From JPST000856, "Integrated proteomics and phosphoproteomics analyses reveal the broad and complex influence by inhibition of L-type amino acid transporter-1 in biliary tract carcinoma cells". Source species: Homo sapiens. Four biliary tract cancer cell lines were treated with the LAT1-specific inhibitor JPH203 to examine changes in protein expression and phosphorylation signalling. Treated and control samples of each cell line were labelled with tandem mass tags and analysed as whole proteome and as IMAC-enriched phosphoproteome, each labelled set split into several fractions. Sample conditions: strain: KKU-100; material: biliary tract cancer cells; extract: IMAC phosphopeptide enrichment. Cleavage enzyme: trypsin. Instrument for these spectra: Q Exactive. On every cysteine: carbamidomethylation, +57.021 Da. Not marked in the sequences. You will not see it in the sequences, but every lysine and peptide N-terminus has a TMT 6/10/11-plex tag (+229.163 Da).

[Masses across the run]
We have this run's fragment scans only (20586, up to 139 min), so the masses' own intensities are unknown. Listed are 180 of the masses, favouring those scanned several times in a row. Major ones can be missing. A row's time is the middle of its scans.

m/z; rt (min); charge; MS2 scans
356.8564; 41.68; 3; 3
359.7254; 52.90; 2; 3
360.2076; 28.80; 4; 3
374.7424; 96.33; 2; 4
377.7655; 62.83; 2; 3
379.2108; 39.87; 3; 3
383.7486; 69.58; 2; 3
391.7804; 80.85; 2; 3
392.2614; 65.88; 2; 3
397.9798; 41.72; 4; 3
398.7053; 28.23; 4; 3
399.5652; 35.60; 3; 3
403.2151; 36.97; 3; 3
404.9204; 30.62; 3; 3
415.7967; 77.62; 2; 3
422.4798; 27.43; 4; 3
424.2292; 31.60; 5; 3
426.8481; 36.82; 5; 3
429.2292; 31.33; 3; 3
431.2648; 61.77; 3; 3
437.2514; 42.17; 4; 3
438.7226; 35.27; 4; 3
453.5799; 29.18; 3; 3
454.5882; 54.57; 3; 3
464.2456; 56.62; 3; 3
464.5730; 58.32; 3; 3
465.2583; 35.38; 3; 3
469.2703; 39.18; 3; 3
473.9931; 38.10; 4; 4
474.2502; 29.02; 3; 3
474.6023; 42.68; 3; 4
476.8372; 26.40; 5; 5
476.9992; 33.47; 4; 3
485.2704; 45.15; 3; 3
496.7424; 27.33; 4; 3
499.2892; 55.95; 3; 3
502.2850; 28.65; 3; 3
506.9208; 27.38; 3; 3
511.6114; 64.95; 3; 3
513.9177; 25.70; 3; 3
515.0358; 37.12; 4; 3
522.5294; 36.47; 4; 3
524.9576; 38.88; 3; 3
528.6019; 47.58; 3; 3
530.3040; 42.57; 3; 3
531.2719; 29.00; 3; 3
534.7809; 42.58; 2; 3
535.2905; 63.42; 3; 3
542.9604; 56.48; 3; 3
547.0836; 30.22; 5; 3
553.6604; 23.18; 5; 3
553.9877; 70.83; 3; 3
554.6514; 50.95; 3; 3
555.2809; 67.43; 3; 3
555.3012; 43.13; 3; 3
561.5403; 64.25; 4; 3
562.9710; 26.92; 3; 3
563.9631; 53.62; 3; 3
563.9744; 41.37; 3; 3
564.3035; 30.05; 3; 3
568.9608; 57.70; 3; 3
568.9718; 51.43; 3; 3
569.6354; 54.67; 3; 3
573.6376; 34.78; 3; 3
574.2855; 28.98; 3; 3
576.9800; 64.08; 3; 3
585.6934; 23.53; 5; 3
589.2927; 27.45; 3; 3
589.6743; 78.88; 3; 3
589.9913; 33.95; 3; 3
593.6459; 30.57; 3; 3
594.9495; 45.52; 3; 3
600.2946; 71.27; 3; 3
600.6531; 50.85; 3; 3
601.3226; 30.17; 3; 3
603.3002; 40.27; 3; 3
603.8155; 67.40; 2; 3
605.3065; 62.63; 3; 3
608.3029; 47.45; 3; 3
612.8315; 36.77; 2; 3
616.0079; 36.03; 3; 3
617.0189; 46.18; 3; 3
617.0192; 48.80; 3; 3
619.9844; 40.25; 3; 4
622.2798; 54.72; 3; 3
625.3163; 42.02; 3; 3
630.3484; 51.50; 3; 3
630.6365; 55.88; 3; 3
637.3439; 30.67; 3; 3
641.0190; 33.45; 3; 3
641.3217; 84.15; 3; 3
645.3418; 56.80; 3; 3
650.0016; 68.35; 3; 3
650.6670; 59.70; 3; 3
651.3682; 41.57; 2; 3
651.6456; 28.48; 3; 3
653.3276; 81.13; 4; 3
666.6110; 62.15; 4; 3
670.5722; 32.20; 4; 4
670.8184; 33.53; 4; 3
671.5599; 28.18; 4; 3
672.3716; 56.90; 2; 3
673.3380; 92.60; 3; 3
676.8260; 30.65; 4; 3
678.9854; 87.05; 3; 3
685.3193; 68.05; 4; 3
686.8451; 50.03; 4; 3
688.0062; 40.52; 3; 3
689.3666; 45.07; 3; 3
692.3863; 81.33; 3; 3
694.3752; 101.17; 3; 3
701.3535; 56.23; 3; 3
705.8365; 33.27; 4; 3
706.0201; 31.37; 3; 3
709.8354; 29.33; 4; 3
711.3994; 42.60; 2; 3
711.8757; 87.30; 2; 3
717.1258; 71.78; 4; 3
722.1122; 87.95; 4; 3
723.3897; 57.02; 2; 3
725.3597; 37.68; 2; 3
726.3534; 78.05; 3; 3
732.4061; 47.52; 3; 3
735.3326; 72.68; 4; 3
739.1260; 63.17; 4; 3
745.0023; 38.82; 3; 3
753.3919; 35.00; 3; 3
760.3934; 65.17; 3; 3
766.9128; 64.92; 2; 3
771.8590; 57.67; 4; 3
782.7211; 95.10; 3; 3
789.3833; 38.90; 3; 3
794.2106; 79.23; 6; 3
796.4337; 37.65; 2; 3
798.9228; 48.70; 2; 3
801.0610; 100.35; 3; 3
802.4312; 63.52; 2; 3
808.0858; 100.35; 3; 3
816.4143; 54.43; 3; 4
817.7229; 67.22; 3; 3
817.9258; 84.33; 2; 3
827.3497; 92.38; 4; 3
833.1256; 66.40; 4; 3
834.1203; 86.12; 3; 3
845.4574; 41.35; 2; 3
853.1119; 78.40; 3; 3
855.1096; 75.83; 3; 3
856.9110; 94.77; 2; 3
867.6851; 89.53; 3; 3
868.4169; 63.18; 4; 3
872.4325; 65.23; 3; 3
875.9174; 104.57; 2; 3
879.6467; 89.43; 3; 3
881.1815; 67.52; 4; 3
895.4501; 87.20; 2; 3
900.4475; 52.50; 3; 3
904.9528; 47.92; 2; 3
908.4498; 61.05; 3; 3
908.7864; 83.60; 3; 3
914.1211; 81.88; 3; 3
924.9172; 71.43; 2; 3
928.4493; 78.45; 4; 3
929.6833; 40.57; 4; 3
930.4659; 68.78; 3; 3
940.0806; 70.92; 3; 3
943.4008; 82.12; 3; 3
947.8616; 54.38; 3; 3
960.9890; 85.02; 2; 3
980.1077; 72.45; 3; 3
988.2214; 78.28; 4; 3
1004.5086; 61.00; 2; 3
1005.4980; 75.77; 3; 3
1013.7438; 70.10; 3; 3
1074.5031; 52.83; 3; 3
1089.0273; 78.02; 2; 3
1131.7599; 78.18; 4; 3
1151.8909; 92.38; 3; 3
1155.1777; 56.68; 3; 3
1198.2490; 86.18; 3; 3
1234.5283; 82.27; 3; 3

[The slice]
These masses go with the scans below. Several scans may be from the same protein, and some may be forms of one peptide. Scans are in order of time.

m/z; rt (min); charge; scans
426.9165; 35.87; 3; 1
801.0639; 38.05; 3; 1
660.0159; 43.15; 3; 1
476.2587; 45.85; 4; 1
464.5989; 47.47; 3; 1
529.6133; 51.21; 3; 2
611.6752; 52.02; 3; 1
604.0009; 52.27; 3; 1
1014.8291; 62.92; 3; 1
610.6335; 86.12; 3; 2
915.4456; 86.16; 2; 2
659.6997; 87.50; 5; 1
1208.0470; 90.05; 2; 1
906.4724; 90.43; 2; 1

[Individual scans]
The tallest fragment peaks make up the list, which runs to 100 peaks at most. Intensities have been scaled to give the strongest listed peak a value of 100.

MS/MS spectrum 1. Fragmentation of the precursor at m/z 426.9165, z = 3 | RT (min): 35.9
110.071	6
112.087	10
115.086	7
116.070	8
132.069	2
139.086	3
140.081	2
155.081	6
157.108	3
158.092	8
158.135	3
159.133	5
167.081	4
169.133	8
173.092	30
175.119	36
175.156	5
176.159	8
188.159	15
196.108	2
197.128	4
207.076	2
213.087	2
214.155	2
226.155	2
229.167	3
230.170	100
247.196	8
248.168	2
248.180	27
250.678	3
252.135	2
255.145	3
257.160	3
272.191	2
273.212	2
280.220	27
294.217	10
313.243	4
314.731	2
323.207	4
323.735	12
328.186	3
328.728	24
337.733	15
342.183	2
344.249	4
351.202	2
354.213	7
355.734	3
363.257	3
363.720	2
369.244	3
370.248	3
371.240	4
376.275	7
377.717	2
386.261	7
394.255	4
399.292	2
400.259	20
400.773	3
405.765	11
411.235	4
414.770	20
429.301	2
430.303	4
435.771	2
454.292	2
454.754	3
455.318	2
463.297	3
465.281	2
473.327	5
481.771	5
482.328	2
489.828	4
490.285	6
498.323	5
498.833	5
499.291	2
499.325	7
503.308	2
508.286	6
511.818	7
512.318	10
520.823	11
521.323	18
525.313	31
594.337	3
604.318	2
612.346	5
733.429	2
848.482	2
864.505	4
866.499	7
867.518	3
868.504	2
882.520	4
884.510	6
Best candidate: KS(ph)PGPVR - very strong, 99%
Assignments:
112.087: immonium R-NH3
157.108: y1-H2O
158.092: y1-NH3
175.119: y1
230.170: cleaved tag
252.135: internal-PGP
257.160: y2-NH3
294.217: b1++
328.728: b2-H3PO4++
351.202: internal-PGPV
354.213: y3-NH3
371.240: y3
377.717: b2++
394.255: prec-H3PO4+++
405.765: b4-H3PO4++
411.235: y4-NH3
454.292: b5-H3PO4++
454.754: b4++
508.286: y5-NH3
525.313: y5
594.337: y6-H3PO4

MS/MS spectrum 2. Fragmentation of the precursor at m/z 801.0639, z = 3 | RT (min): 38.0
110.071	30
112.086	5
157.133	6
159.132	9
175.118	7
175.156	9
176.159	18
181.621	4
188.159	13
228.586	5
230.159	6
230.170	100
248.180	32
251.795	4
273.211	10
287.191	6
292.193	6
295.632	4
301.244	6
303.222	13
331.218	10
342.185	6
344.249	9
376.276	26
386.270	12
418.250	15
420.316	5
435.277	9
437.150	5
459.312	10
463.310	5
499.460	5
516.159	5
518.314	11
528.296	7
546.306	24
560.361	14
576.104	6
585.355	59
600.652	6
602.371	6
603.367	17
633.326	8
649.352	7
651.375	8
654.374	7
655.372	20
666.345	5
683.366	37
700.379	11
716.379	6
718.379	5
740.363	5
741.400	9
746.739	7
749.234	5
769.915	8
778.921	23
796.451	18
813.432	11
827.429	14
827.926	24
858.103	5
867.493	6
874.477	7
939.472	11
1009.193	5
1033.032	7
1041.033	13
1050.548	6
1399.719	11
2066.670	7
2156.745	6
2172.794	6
Best candidate: TSQHLGSGQSAVRN(deam)GS(ph)M(ox)K picked at isotope +1 - strong, 85%
Assignments:
110.071: immonium H
112.086: immonium R-NH3
230.170: cleaved tag
303.222: a1
331.218: b1
342.185: b4++
376.276: y1
418.250: b2
459.312: y2-CH4SO
518.314: a3
528.296: b3-H2O
546.306: b3
633.326: b11-H2O++
649.352: y4-H3PO4
655.372: a4
666.345: b4-NH3
683.366: b4
769.915: b13++
796.451: b5
827.429: b14++
827.926: b14++ isotope

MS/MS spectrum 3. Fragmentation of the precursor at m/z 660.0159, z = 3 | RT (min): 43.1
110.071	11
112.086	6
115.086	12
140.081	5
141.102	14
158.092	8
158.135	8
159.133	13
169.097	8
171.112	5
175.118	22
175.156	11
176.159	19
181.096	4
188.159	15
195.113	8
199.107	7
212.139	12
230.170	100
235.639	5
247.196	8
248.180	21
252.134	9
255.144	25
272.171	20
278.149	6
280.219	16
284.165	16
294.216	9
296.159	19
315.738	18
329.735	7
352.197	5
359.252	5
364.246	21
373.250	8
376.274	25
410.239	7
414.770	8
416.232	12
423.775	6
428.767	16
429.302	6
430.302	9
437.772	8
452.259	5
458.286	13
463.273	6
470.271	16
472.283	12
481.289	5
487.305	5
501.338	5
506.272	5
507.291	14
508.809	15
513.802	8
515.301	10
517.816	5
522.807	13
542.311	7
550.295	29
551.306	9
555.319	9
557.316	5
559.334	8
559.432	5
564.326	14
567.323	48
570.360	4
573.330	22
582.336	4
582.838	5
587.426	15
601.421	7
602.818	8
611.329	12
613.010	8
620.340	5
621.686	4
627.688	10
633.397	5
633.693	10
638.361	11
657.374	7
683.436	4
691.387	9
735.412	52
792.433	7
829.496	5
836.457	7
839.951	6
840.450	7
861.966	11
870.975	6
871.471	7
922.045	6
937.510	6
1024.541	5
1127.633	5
Best candidate: KAS(ph)ESTTPAPPTPR - strong, 95%
Assignments:
112.086: immonium R-NH3
158.092: y1-NH3
175.118: y1
230.170: cleaved tag
235.639: y4++
255.144: y2-NH3
272.171: y2
278.149: internal-PPT-H2O
284.165: y5++
294.216: b1++
296.159: internal-PPT
329.735: b2++
364.246: b3-H3PO4++
428.767: b4-H3PO4++
452.259: y4-H2O
470.271: y4
472.283: b5-H3PO4++
522.807: b6-H3PO4++
550.295: y5-NH3
559.432: a1
567.323: y5
573.330: b7-H3PO4++
587.426: b1
638.361: y6
657.374: b9-H3PO4++
735.412: y7
836.457: y8
937.510: y9
1024.541: y10

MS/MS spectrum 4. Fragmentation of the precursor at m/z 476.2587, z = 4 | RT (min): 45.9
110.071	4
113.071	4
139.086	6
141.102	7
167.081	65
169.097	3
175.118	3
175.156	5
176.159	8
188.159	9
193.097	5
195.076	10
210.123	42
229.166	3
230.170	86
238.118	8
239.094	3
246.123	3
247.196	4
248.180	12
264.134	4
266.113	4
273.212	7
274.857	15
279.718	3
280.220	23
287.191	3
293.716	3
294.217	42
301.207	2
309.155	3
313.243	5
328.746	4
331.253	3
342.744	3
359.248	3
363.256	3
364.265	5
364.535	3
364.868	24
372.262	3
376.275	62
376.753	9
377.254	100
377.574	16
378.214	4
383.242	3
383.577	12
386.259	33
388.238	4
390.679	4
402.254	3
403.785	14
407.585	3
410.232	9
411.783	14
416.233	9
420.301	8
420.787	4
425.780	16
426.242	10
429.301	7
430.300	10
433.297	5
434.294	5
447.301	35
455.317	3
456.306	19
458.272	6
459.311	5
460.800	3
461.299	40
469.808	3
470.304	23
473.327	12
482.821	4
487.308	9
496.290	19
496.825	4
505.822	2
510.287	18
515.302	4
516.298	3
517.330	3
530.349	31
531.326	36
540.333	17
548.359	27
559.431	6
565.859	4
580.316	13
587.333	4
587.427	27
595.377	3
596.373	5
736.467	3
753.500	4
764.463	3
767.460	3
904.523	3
Best candidate: KPS(ph)PAAS(ph)PATK - very strong, 98%
Assignments:
230.170: cleaved tag
294.217: b1++
342.744: b2++
359.248: y1-NH3
376.275: y1
377.254: b3-H3PO4++
425.780: b4-H3PO4++
426.242: b3++
459.311: y2-H2O
461.299: b5-H3PO4++
510.287: b5++
530.349: y3-H2O
548.359: y3
559.431: a1
580.316: b7-H3PO4++
587.427: b1
753.500: b3-H3PO4

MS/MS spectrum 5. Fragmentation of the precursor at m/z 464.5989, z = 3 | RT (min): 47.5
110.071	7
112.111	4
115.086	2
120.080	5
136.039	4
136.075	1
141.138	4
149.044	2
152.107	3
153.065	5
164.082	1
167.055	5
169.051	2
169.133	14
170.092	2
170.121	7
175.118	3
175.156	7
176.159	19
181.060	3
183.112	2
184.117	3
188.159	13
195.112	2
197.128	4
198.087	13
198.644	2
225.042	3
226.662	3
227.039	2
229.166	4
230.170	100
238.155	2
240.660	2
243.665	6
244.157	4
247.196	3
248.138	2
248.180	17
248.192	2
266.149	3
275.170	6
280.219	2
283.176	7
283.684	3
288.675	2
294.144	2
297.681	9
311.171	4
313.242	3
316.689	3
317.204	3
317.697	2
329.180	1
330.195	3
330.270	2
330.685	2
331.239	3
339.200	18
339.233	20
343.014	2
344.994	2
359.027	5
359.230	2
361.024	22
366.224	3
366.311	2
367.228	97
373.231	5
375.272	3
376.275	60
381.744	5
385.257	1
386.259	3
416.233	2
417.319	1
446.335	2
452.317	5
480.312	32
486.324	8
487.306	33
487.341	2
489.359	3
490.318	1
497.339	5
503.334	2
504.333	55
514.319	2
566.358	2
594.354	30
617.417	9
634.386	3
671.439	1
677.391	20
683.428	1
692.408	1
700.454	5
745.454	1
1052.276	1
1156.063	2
Best candidate: HLNT(ph)IQK - very strong, 99%
Assignments:
110.071: immonium H
184.117: b1++
230.170: cleaved tag
240.660: b2++
244.157: y2-NH3++
288.675: b3-H2O++
297.681: b3++
339.200: b4-H3PO4++
339.233: a1
367.228: b1
376.275: y1
452.317: a2
480.312: b2
486.324: y2-H2O
487.306: y2-NH3
504.333: y2
566.358: a3
594.354: b3
617.417: y3
677.391: b4-H3PO4
700.454: y4-H3PO4

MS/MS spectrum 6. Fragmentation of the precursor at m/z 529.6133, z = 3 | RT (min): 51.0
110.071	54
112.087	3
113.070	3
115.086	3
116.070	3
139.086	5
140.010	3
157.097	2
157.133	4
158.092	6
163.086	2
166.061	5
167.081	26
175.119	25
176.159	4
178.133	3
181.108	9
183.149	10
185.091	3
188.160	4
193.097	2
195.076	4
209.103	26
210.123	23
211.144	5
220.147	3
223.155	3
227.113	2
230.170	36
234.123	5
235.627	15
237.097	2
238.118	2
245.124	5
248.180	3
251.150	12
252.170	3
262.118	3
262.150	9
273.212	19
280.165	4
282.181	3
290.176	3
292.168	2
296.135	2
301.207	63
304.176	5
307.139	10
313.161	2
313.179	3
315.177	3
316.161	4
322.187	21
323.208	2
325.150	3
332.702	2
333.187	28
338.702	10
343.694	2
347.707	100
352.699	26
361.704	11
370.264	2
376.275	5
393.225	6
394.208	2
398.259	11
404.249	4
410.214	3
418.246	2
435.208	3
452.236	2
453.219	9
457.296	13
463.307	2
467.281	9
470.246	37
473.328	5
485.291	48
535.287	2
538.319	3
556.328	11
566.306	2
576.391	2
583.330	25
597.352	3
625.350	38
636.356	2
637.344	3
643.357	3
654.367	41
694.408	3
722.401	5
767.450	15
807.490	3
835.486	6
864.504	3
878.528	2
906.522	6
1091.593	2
Best candidate: APSAS(ph)PLALHASR - very strong, 99%
Assignments:
110.071: immonium H
112.087: immonium R-NH3
157.097: internal-PS-CO
158.092: y1-NH3
167.081: internal-PS-H2O
175.119: y1
181.108: internal-HA-CO
183.149: internal-PL-CO
185.091: internal-PS
209.103: internal-HA
211.144: internal-PL
223.155: internal-LH-CO
227.113: y4-NH3++
230.170: cleaved tag
235.627: y4++
245.124: y2-NH3
251.150: internal-LH
262.150: y2
273.212: a1
282.181: internal-PLA
292.168: y5++
296.135: internal-HAS
301.207: b1
315.177: y3-H2O
316.161: y3-NH3
322.187: internal-ALH
333.187: y3
370.264: a2
393.225: internal-ALHA
398.259: b2
452.236: y4-H2O
453.219: y4-NH3
457.296: a3
467.281: b3-H2O
470.246: y4
485.291: b3
538.319: b4-H2O
556.328: b4
566.306: y5-NH3
583.330: y5
625.350: b5-H3PO4
636.356: y6-H2O
637.344: y6-NH3
654.367: y6
722.401: b6-H3PO4
767.450: y7
835.486: b7-H3PO4
864.504: y8
906.522: b8-H3PO4
1091.593: y11-H3PO4

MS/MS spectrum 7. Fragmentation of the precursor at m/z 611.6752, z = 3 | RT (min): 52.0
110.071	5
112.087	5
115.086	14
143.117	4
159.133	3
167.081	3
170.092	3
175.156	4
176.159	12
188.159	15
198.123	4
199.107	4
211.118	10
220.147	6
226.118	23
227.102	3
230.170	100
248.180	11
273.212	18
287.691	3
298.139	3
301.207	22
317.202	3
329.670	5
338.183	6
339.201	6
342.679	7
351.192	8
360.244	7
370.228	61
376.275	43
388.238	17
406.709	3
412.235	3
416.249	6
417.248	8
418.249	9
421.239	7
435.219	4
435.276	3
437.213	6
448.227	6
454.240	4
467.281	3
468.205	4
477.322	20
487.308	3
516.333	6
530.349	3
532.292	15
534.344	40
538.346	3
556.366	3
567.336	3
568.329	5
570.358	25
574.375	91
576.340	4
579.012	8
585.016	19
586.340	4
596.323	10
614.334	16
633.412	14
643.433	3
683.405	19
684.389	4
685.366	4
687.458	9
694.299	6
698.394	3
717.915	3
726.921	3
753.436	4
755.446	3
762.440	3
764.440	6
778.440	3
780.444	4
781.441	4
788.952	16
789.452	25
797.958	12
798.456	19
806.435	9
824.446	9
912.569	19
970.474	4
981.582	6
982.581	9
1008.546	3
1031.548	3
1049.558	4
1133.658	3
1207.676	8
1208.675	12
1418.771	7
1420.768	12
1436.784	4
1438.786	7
Best candidate: AS(ph)PEARPQIPTK - very strong, 99%
Assignments:
112.087: immonium R-NH3
230.170: cleaved tag
273.212: a1
287.691: y3++
298.139: internal-PEA
301.207: b1
339.201: internal-PQI
370.228: b2-H3PO4
376.275: y1
412.235: b6-H3PO4++
454.240: internal-PEAR
467.281: b3-H3PO4
468.205: b2
477.322: y2
556.366: y3-H2O
570.358: y8++
574.375: y3
579.012: prec-H3PO4+++
596.323: b4-H3PO4
683.405: y10++
687.458: y4
694.299: b4
717.915: y11-H3PO4++
912.569: y6

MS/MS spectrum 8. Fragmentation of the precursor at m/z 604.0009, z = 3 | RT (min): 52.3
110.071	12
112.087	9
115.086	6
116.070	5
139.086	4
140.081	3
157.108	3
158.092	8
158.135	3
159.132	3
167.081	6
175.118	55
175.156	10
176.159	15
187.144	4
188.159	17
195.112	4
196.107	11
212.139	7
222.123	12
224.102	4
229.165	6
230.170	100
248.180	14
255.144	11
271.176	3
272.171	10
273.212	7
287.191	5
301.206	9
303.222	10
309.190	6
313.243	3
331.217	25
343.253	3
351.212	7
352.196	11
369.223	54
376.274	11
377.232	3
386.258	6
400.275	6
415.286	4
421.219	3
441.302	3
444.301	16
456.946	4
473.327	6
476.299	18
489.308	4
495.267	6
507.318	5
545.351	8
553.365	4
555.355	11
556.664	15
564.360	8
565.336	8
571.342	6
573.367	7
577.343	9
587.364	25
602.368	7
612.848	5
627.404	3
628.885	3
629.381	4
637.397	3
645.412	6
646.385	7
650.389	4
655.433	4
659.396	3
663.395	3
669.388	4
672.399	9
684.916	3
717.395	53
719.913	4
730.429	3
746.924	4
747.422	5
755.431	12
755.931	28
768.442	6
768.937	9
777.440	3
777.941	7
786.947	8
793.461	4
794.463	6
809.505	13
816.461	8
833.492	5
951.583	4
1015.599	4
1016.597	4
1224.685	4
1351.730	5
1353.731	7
Best candidate: TLTGDVKTS(ph)PPR - moderate, 80% / TLTGDVKT(ph)SPPR - very weak, 15%
Localization is not certain.
Assignments for the first candidate:
112.087: immonium R-NH3
157.108: y1-H2O
158.092: y1-NH3
175.118: y1
230.170: cleaved tag
255.144: y2-NH3
272.171: y2
303.222: a1
331.217: b1
351.212: y3-H2O
352.196: y3-NH3
369.223: y3
444.301: b2
545.351: b3
571.342: prec-H3PO4+++
587.364: b7++
602.368: b4
628.885: b8-H2O++
629.381: internal-GDVK
672.399: b9-H3PO4++
717.395: b5
816.461: b6

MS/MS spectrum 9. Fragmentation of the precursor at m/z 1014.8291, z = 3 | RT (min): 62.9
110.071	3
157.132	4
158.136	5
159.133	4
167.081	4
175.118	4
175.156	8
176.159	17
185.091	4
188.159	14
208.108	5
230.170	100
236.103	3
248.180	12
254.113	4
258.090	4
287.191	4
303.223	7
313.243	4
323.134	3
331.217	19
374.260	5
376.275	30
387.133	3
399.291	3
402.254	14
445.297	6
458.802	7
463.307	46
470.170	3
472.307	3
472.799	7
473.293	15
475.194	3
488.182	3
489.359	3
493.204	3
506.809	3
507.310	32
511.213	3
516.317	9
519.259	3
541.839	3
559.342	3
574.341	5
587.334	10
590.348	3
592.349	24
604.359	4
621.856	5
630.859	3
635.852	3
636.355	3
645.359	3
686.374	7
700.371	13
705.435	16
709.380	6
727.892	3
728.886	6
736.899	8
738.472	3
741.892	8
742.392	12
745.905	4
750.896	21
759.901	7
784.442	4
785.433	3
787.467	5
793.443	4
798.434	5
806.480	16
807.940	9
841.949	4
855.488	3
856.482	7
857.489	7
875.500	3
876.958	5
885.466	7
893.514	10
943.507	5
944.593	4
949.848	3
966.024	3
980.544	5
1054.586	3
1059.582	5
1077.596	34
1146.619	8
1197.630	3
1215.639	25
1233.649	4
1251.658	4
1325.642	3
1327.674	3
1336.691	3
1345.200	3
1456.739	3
Best candidate: TAANKS(ph)PCETISS(ph)PSSTLESK - strong, 90%
Assignments:
167.081: internal-PS-H2O
185.091: internal-PS
230.170: cleaved tag
258.090: internal-PC
303.223: a1
331.217: b1
374.260: a2
376.275: y1
387.133: internal-PCE
402.254: b2
445.297: a3
463.307: y2
472.307: internal-NK
472.799: b5++
473.293: b3
488.182: internal-PCET
507.310: b6-H3PO4++
559.342: a4
574.341: y3-H2O
587.334: b4
592.349: y3
635.852: b8-H3PO4++
636.355: b8-H3PO4++ isotope
700.371: b9-H3PO4++
705.435: y4
750.896: b10-H3PO4++
806.480: y5
875.500: y6-H2O
893.514: y6
944.593: b5
980.544: y7
1059.582: y8-H2O
1077.596: y8
1146.619: y9-H3PO4
1233.649: y10-H3PO4

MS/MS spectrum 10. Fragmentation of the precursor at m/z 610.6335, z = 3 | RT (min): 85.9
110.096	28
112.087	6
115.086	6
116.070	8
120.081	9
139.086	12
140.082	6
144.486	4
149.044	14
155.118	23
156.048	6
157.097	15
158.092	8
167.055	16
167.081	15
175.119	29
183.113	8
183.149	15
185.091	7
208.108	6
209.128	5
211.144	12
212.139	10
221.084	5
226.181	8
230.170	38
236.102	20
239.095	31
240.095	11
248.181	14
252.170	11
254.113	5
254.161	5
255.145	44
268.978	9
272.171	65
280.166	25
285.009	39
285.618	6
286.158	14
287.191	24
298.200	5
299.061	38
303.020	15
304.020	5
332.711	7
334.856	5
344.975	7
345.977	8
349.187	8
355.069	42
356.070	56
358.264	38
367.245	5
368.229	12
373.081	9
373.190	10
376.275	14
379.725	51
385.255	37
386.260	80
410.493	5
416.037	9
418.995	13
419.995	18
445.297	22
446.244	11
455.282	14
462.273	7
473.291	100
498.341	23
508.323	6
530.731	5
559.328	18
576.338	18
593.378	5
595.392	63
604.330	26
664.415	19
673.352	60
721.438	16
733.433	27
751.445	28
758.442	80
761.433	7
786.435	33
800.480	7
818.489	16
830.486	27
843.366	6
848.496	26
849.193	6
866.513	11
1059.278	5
Best candidate: GVSMS(ph)LPSS(ph)PLLPR - strong, 95%
Assignments:
112.087: immonium R-NH3
157.097: internal-PS-CO
158.092: y1-NH3
167.081: internal-PS-H2O
175.119: y1
183.149: internal-LP-CO
185.091: internal-PS
211.144: internal-LP
230.170: cleaved tag
254.161: y2-H2O
255.145: y2-NH3
272.171: y2
287.191: b1
298.200: y5++
332.711: y6-H3PO4++
358.264: a2
367.245: y3-H2O
368.229: y3-NH3
373.190: y6-NH3++
385.255: y3
386.260: b2
445.297: a3
455.282: b3-H2O
473.291: b3
498.341: y4
576.338: a4
595.392: y5
604.330: b4
664.415: y6-H3PO4
673.352: b5-H3PO4
751.445: y7-H3PO4
786.435: b6-H3PO4
848.496: y8-H3PO4

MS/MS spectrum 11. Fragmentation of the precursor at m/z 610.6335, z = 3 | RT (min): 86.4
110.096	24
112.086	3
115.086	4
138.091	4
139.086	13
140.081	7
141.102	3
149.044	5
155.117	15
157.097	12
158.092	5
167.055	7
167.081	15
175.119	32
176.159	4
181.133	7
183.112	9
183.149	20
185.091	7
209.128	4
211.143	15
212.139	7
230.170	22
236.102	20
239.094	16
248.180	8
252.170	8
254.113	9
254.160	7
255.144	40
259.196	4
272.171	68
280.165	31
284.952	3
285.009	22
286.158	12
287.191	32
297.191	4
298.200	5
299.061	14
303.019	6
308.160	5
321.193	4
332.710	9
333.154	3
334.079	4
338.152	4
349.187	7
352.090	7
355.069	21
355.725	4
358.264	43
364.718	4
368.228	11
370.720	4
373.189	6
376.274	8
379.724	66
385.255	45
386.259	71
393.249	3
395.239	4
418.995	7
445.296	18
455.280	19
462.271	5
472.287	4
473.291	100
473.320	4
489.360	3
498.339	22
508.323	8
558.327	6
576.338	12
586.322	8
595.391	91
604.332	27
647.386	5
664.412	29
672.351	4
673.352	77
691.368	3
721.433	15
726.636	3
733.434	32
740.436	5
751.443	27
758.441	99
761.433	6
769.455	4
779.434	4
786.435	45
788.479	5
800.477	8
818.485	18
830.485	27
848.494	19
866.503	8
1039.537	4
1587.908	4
The same precursor as scan 10. Recurring here: scan 10's b3, b4, y1, y2, y3, y4, y5 and y5++.
Best candidate: GVSMS(ph)LPSS(ph)PLLPR - very strong, 98%
Assignments:
112.086: immonium R-NH3
157.097: internal-PS-CO
158.092: y1-NH3
167.081: internal-PS-H2O
175.119: y1
183.149: internal-LP-CO
185.091: internal-PS
211.143: internal-LP
230.170: cleaved tag
254.160: y2-H2O
255.144: y2-NH3
259.196: a1
272.171: y2
287.191: b1
298.200: y5++
332.710: y6-H3PO4++
334.079: internal-PSS(ph)-H2O
352.090: internal-PSS(ph)
358.264: a2
368.228: y3-NH3
373.189: y6-NH3++
385.255: y3
386.259: b2
445.296: a3
455.280: b3-H2O
473.291: b3
498.339: y4
576.338: a4
586.322: b4-H2O
595.391: y5
604.332: b4
664.412: y6-H3PO4
673.352: b5-H3PO4
751.443: y7-H3PO4
786.435: b6-H3PO4
848.494: y8-H3PO4

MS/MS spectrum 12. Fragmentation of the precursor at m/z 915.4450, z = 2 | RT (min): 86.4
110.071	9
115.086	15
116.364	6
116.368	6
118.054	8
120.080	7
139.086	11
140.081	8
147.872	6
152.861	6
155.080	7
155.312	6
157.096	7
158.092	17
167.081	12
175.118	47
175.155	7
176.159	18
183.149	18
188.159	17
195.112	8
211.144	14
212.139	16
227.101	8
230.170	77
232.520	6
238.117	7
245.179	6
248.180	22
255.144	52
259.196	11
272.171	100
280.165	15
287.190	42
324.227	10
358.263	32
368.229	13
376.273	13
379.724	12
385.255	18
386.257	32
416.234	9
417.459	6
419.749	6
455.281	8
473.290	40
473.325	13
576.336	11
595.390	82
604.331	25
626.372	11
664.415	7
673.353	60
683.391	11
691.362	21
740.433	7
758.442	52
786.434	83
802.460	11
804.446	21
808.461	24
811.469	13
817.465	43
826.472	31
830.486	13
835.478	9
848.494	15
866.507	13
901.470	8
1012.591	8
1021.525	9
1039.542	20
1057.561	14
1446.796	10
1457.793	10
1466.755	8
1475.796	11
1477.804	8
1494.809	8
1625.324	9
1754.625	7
The same neutral mass as scan 10, at another charge. A modification may sit on another residue here, which would move the fragments between the two sites. The peaks in common include scan 10's b1, b2, b3, b4, y1, y2, y3 and y5.
Best candidate: GVSMSLPS(ph)S(ph)PLLPR - strong, 95%
Assignments:
158.092: y1-NH3
175.118: y1
183.149: internal-LP-CO
211.144: internal-LP
230.170: cleaved tag
255.144: y2-NH3
259.196: a1
272.171: y2
287.190: b1
324.227: internal-PLL
358.263: a2
368.229: y3-NH3
385.255: y3
386.257: b2
455.281: b3-H2O
473.290: b3
576.336: a4
595.390: y5
604.331: b4
664.415: y6-H3PO4
673.353: b5-H2O
691.362: b5
786.434: b6-H2O
804.446: b6

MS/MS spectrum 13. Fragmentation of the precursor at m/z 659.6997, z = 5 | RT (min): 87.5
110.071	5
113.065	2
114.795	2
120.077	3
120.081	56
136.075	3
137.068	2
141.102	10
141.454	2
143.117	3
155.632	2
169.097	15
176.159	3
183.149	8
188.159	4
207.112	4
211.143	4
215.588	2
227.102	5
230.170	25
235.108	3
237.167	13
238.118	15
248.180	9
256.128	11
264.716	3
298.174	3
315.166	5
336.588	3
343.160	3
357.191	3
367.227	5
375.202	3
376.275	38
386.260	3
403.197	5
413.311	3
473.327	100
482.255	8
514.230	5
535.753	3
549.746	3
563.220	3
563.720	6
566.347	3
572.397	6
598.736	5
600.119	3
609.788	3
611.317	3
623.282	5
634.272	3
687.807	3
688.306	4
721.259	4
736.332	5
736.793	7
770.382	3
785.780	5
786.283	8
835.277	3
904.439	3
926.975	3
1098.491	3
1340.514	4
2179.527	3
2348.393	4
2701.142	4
Best candidate: unidentified

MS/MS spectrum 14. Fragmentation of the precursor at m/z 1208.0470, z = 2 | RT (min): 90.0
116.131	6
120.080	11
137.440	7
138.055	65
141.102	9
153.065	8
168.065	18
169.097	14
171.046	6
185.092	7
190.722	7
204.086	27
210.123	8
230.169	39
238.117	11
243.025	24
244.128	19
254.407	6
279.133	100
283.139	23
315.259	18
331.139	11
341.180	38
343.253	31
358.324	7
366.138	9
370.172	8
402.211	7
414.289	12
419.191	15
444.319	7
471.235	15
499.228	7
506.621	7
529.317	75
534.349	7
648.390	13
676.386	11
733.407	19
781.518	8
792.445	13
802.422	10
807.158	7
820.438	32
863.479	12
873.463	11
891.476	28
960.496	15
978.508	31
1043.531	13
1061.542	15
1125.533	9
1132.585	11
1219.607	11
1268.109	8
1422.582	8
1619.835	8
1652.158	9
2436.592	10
Best candidate: LADFGSASM(ox)AS(ph)PANSFVGTPY - moderate, 65% / LADFGSASM(ox)ASPANSFVGT(ph)PY - very weak, 25% / LADFGSASM(ox)ASPANS(ph)FVGTPY - very weak, 10%
Localization is not certain.
Assignments for the first candidate:
120.080: immonium F
141.102: internal-PA-CO
169.097: internal-PA
230.169: cleaved tag
279.133: y2
283.139: internal-PAN
315.259: a1
343.253: b1
370.172: internal-PANS
414.289: b2
419.191: y4-H2O
529.317: b3
648.390: a4
676.386: b4
733.407: b5
792.445: a6
802.422: b6-H2O
820.438: b6
863.479: a7
873.463: b7-H2O
891.476: b7
960.496: b8-H2O
978.508: b8
1061.542: b9-CH4SO
1125.533: b9
1132.585: b10-CH4SO

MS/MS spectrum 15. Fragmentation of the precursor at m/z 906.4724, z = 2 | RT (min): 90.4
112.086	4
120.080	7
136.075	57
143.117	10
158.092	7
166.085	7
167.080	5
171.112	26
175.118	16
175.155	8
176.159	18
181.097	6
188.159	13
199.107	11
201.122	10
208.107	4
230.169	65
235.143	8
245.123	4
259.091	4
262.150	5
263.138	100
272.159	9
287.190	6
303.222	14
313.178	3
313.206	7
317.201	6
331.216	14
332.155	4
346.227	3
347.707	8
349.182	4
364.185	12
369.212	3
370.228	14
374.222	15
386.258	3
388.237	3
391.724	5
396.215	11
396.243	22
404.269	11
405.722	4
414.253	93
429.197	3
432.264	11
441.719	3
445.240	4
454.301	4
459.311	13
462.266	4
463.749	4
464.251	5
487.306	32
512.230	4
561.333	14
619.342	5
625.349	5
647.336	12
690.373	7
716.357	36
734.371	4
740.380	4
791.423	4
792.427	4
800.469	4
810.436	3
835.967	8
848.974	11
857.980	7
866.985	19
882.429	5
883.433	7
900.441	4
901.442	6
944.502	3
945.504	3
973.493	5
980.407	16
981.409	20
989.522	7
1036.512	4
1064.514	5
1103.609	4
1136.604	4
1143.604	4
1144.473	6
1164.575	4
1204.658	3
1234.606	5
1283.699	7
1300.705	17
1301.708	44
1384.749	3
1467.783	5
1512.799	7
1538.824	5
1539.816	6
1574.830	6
Best candidate: TT(ph)PTLGLEEVLSSR - very strong, 98%
Assignments:
112.086: immonium R-NH3
158.092: y1-NH3
175.118: y1
230.169: cleaved tag
245.123: y2-NH3
262.150: y2
272.159: internal-TLG
303.222: a1
331.216: b1
332.155: y3-NH3
349.182: y3
369.212: internal-PTLG
414.253: b2-H3PO4
429.197: internal-GLEE
445.240: y4-NH3
462.266: y4
512.230: b2
561.333: y5
690.373: y6
989.522: y9
1300.705: y12

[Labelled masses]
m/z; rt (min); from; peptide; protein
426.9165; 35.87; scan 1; KS(ph)PGPVR; TANC1
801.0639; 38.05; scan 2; TSQHLGSGQSAVRN(deam)GS(ph)M(ox)K picked at isotope +1; TANC1
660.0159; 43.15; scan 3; KAS(ph)ESTTPAPPTPR; MICALL1
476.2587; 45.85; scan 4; KPS(ph)PAAS(ph)PATK; MICALL1
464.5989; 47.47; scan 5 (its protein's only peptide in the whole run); HLNT(ph)IQK; TAOK1 (rests on one peptide)
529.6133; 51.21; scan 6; APSAS(ph)PLALHASR; MICALL1
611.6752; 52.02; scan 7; AS(ph)PEARPQIPTK; MICALL1
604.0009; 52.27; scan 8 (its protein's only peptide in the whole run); TLTGDVKTS(ph)PPR (site uncertain); AKTIP (rests on one peptide)
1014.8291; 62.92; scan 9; TAANKS(ph)PCETISS(ph)PSSTLESK; TANC1
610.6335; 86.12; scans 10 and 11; GVSMS(ph)LPSS(ph)PLLPR; TANC1
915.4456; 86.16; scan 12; GVSMSLPS(ph)S(ph)PLLPR; TANC1
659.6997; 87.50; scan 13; not assigned; -
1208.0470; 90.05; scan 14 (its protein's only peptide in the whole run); LADFGSASM(ox)AS(ph)PANSFVGTPY (site uncertain); TAOK1 (or a close relative) (rests on one peptide)
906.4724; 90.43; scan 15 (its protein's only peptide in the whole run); TT(ph)PTLGLEEVLSSR; KLF4 (rests on one peptide)

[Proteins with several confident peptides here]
- Scans 1, 2, 9, 10, 11 and 12: 4 peptides of Protein TANC1 (TANC1, Q9C0D5). These scans cover residues 59-72, 84-90, 202-222 and 1536-1553 of its 1861 residues.
- Scans 3, 4, 6 and 7: 4 peptides of MICAL-like protein 1 (MICALL1, Q8N3F8). These scans cover residues 272-283, 307-320, 482-494 and 638-648 of its 863 residues.
- Scans 5 and 14: 2 peptides of Serine/threonine-protein kinase TAO1 (TAOK1, Q7L7X3). These scans cover residues 167-187 and 666-672 of its 1001 residues. 1 of the peptides could also come from a close relative.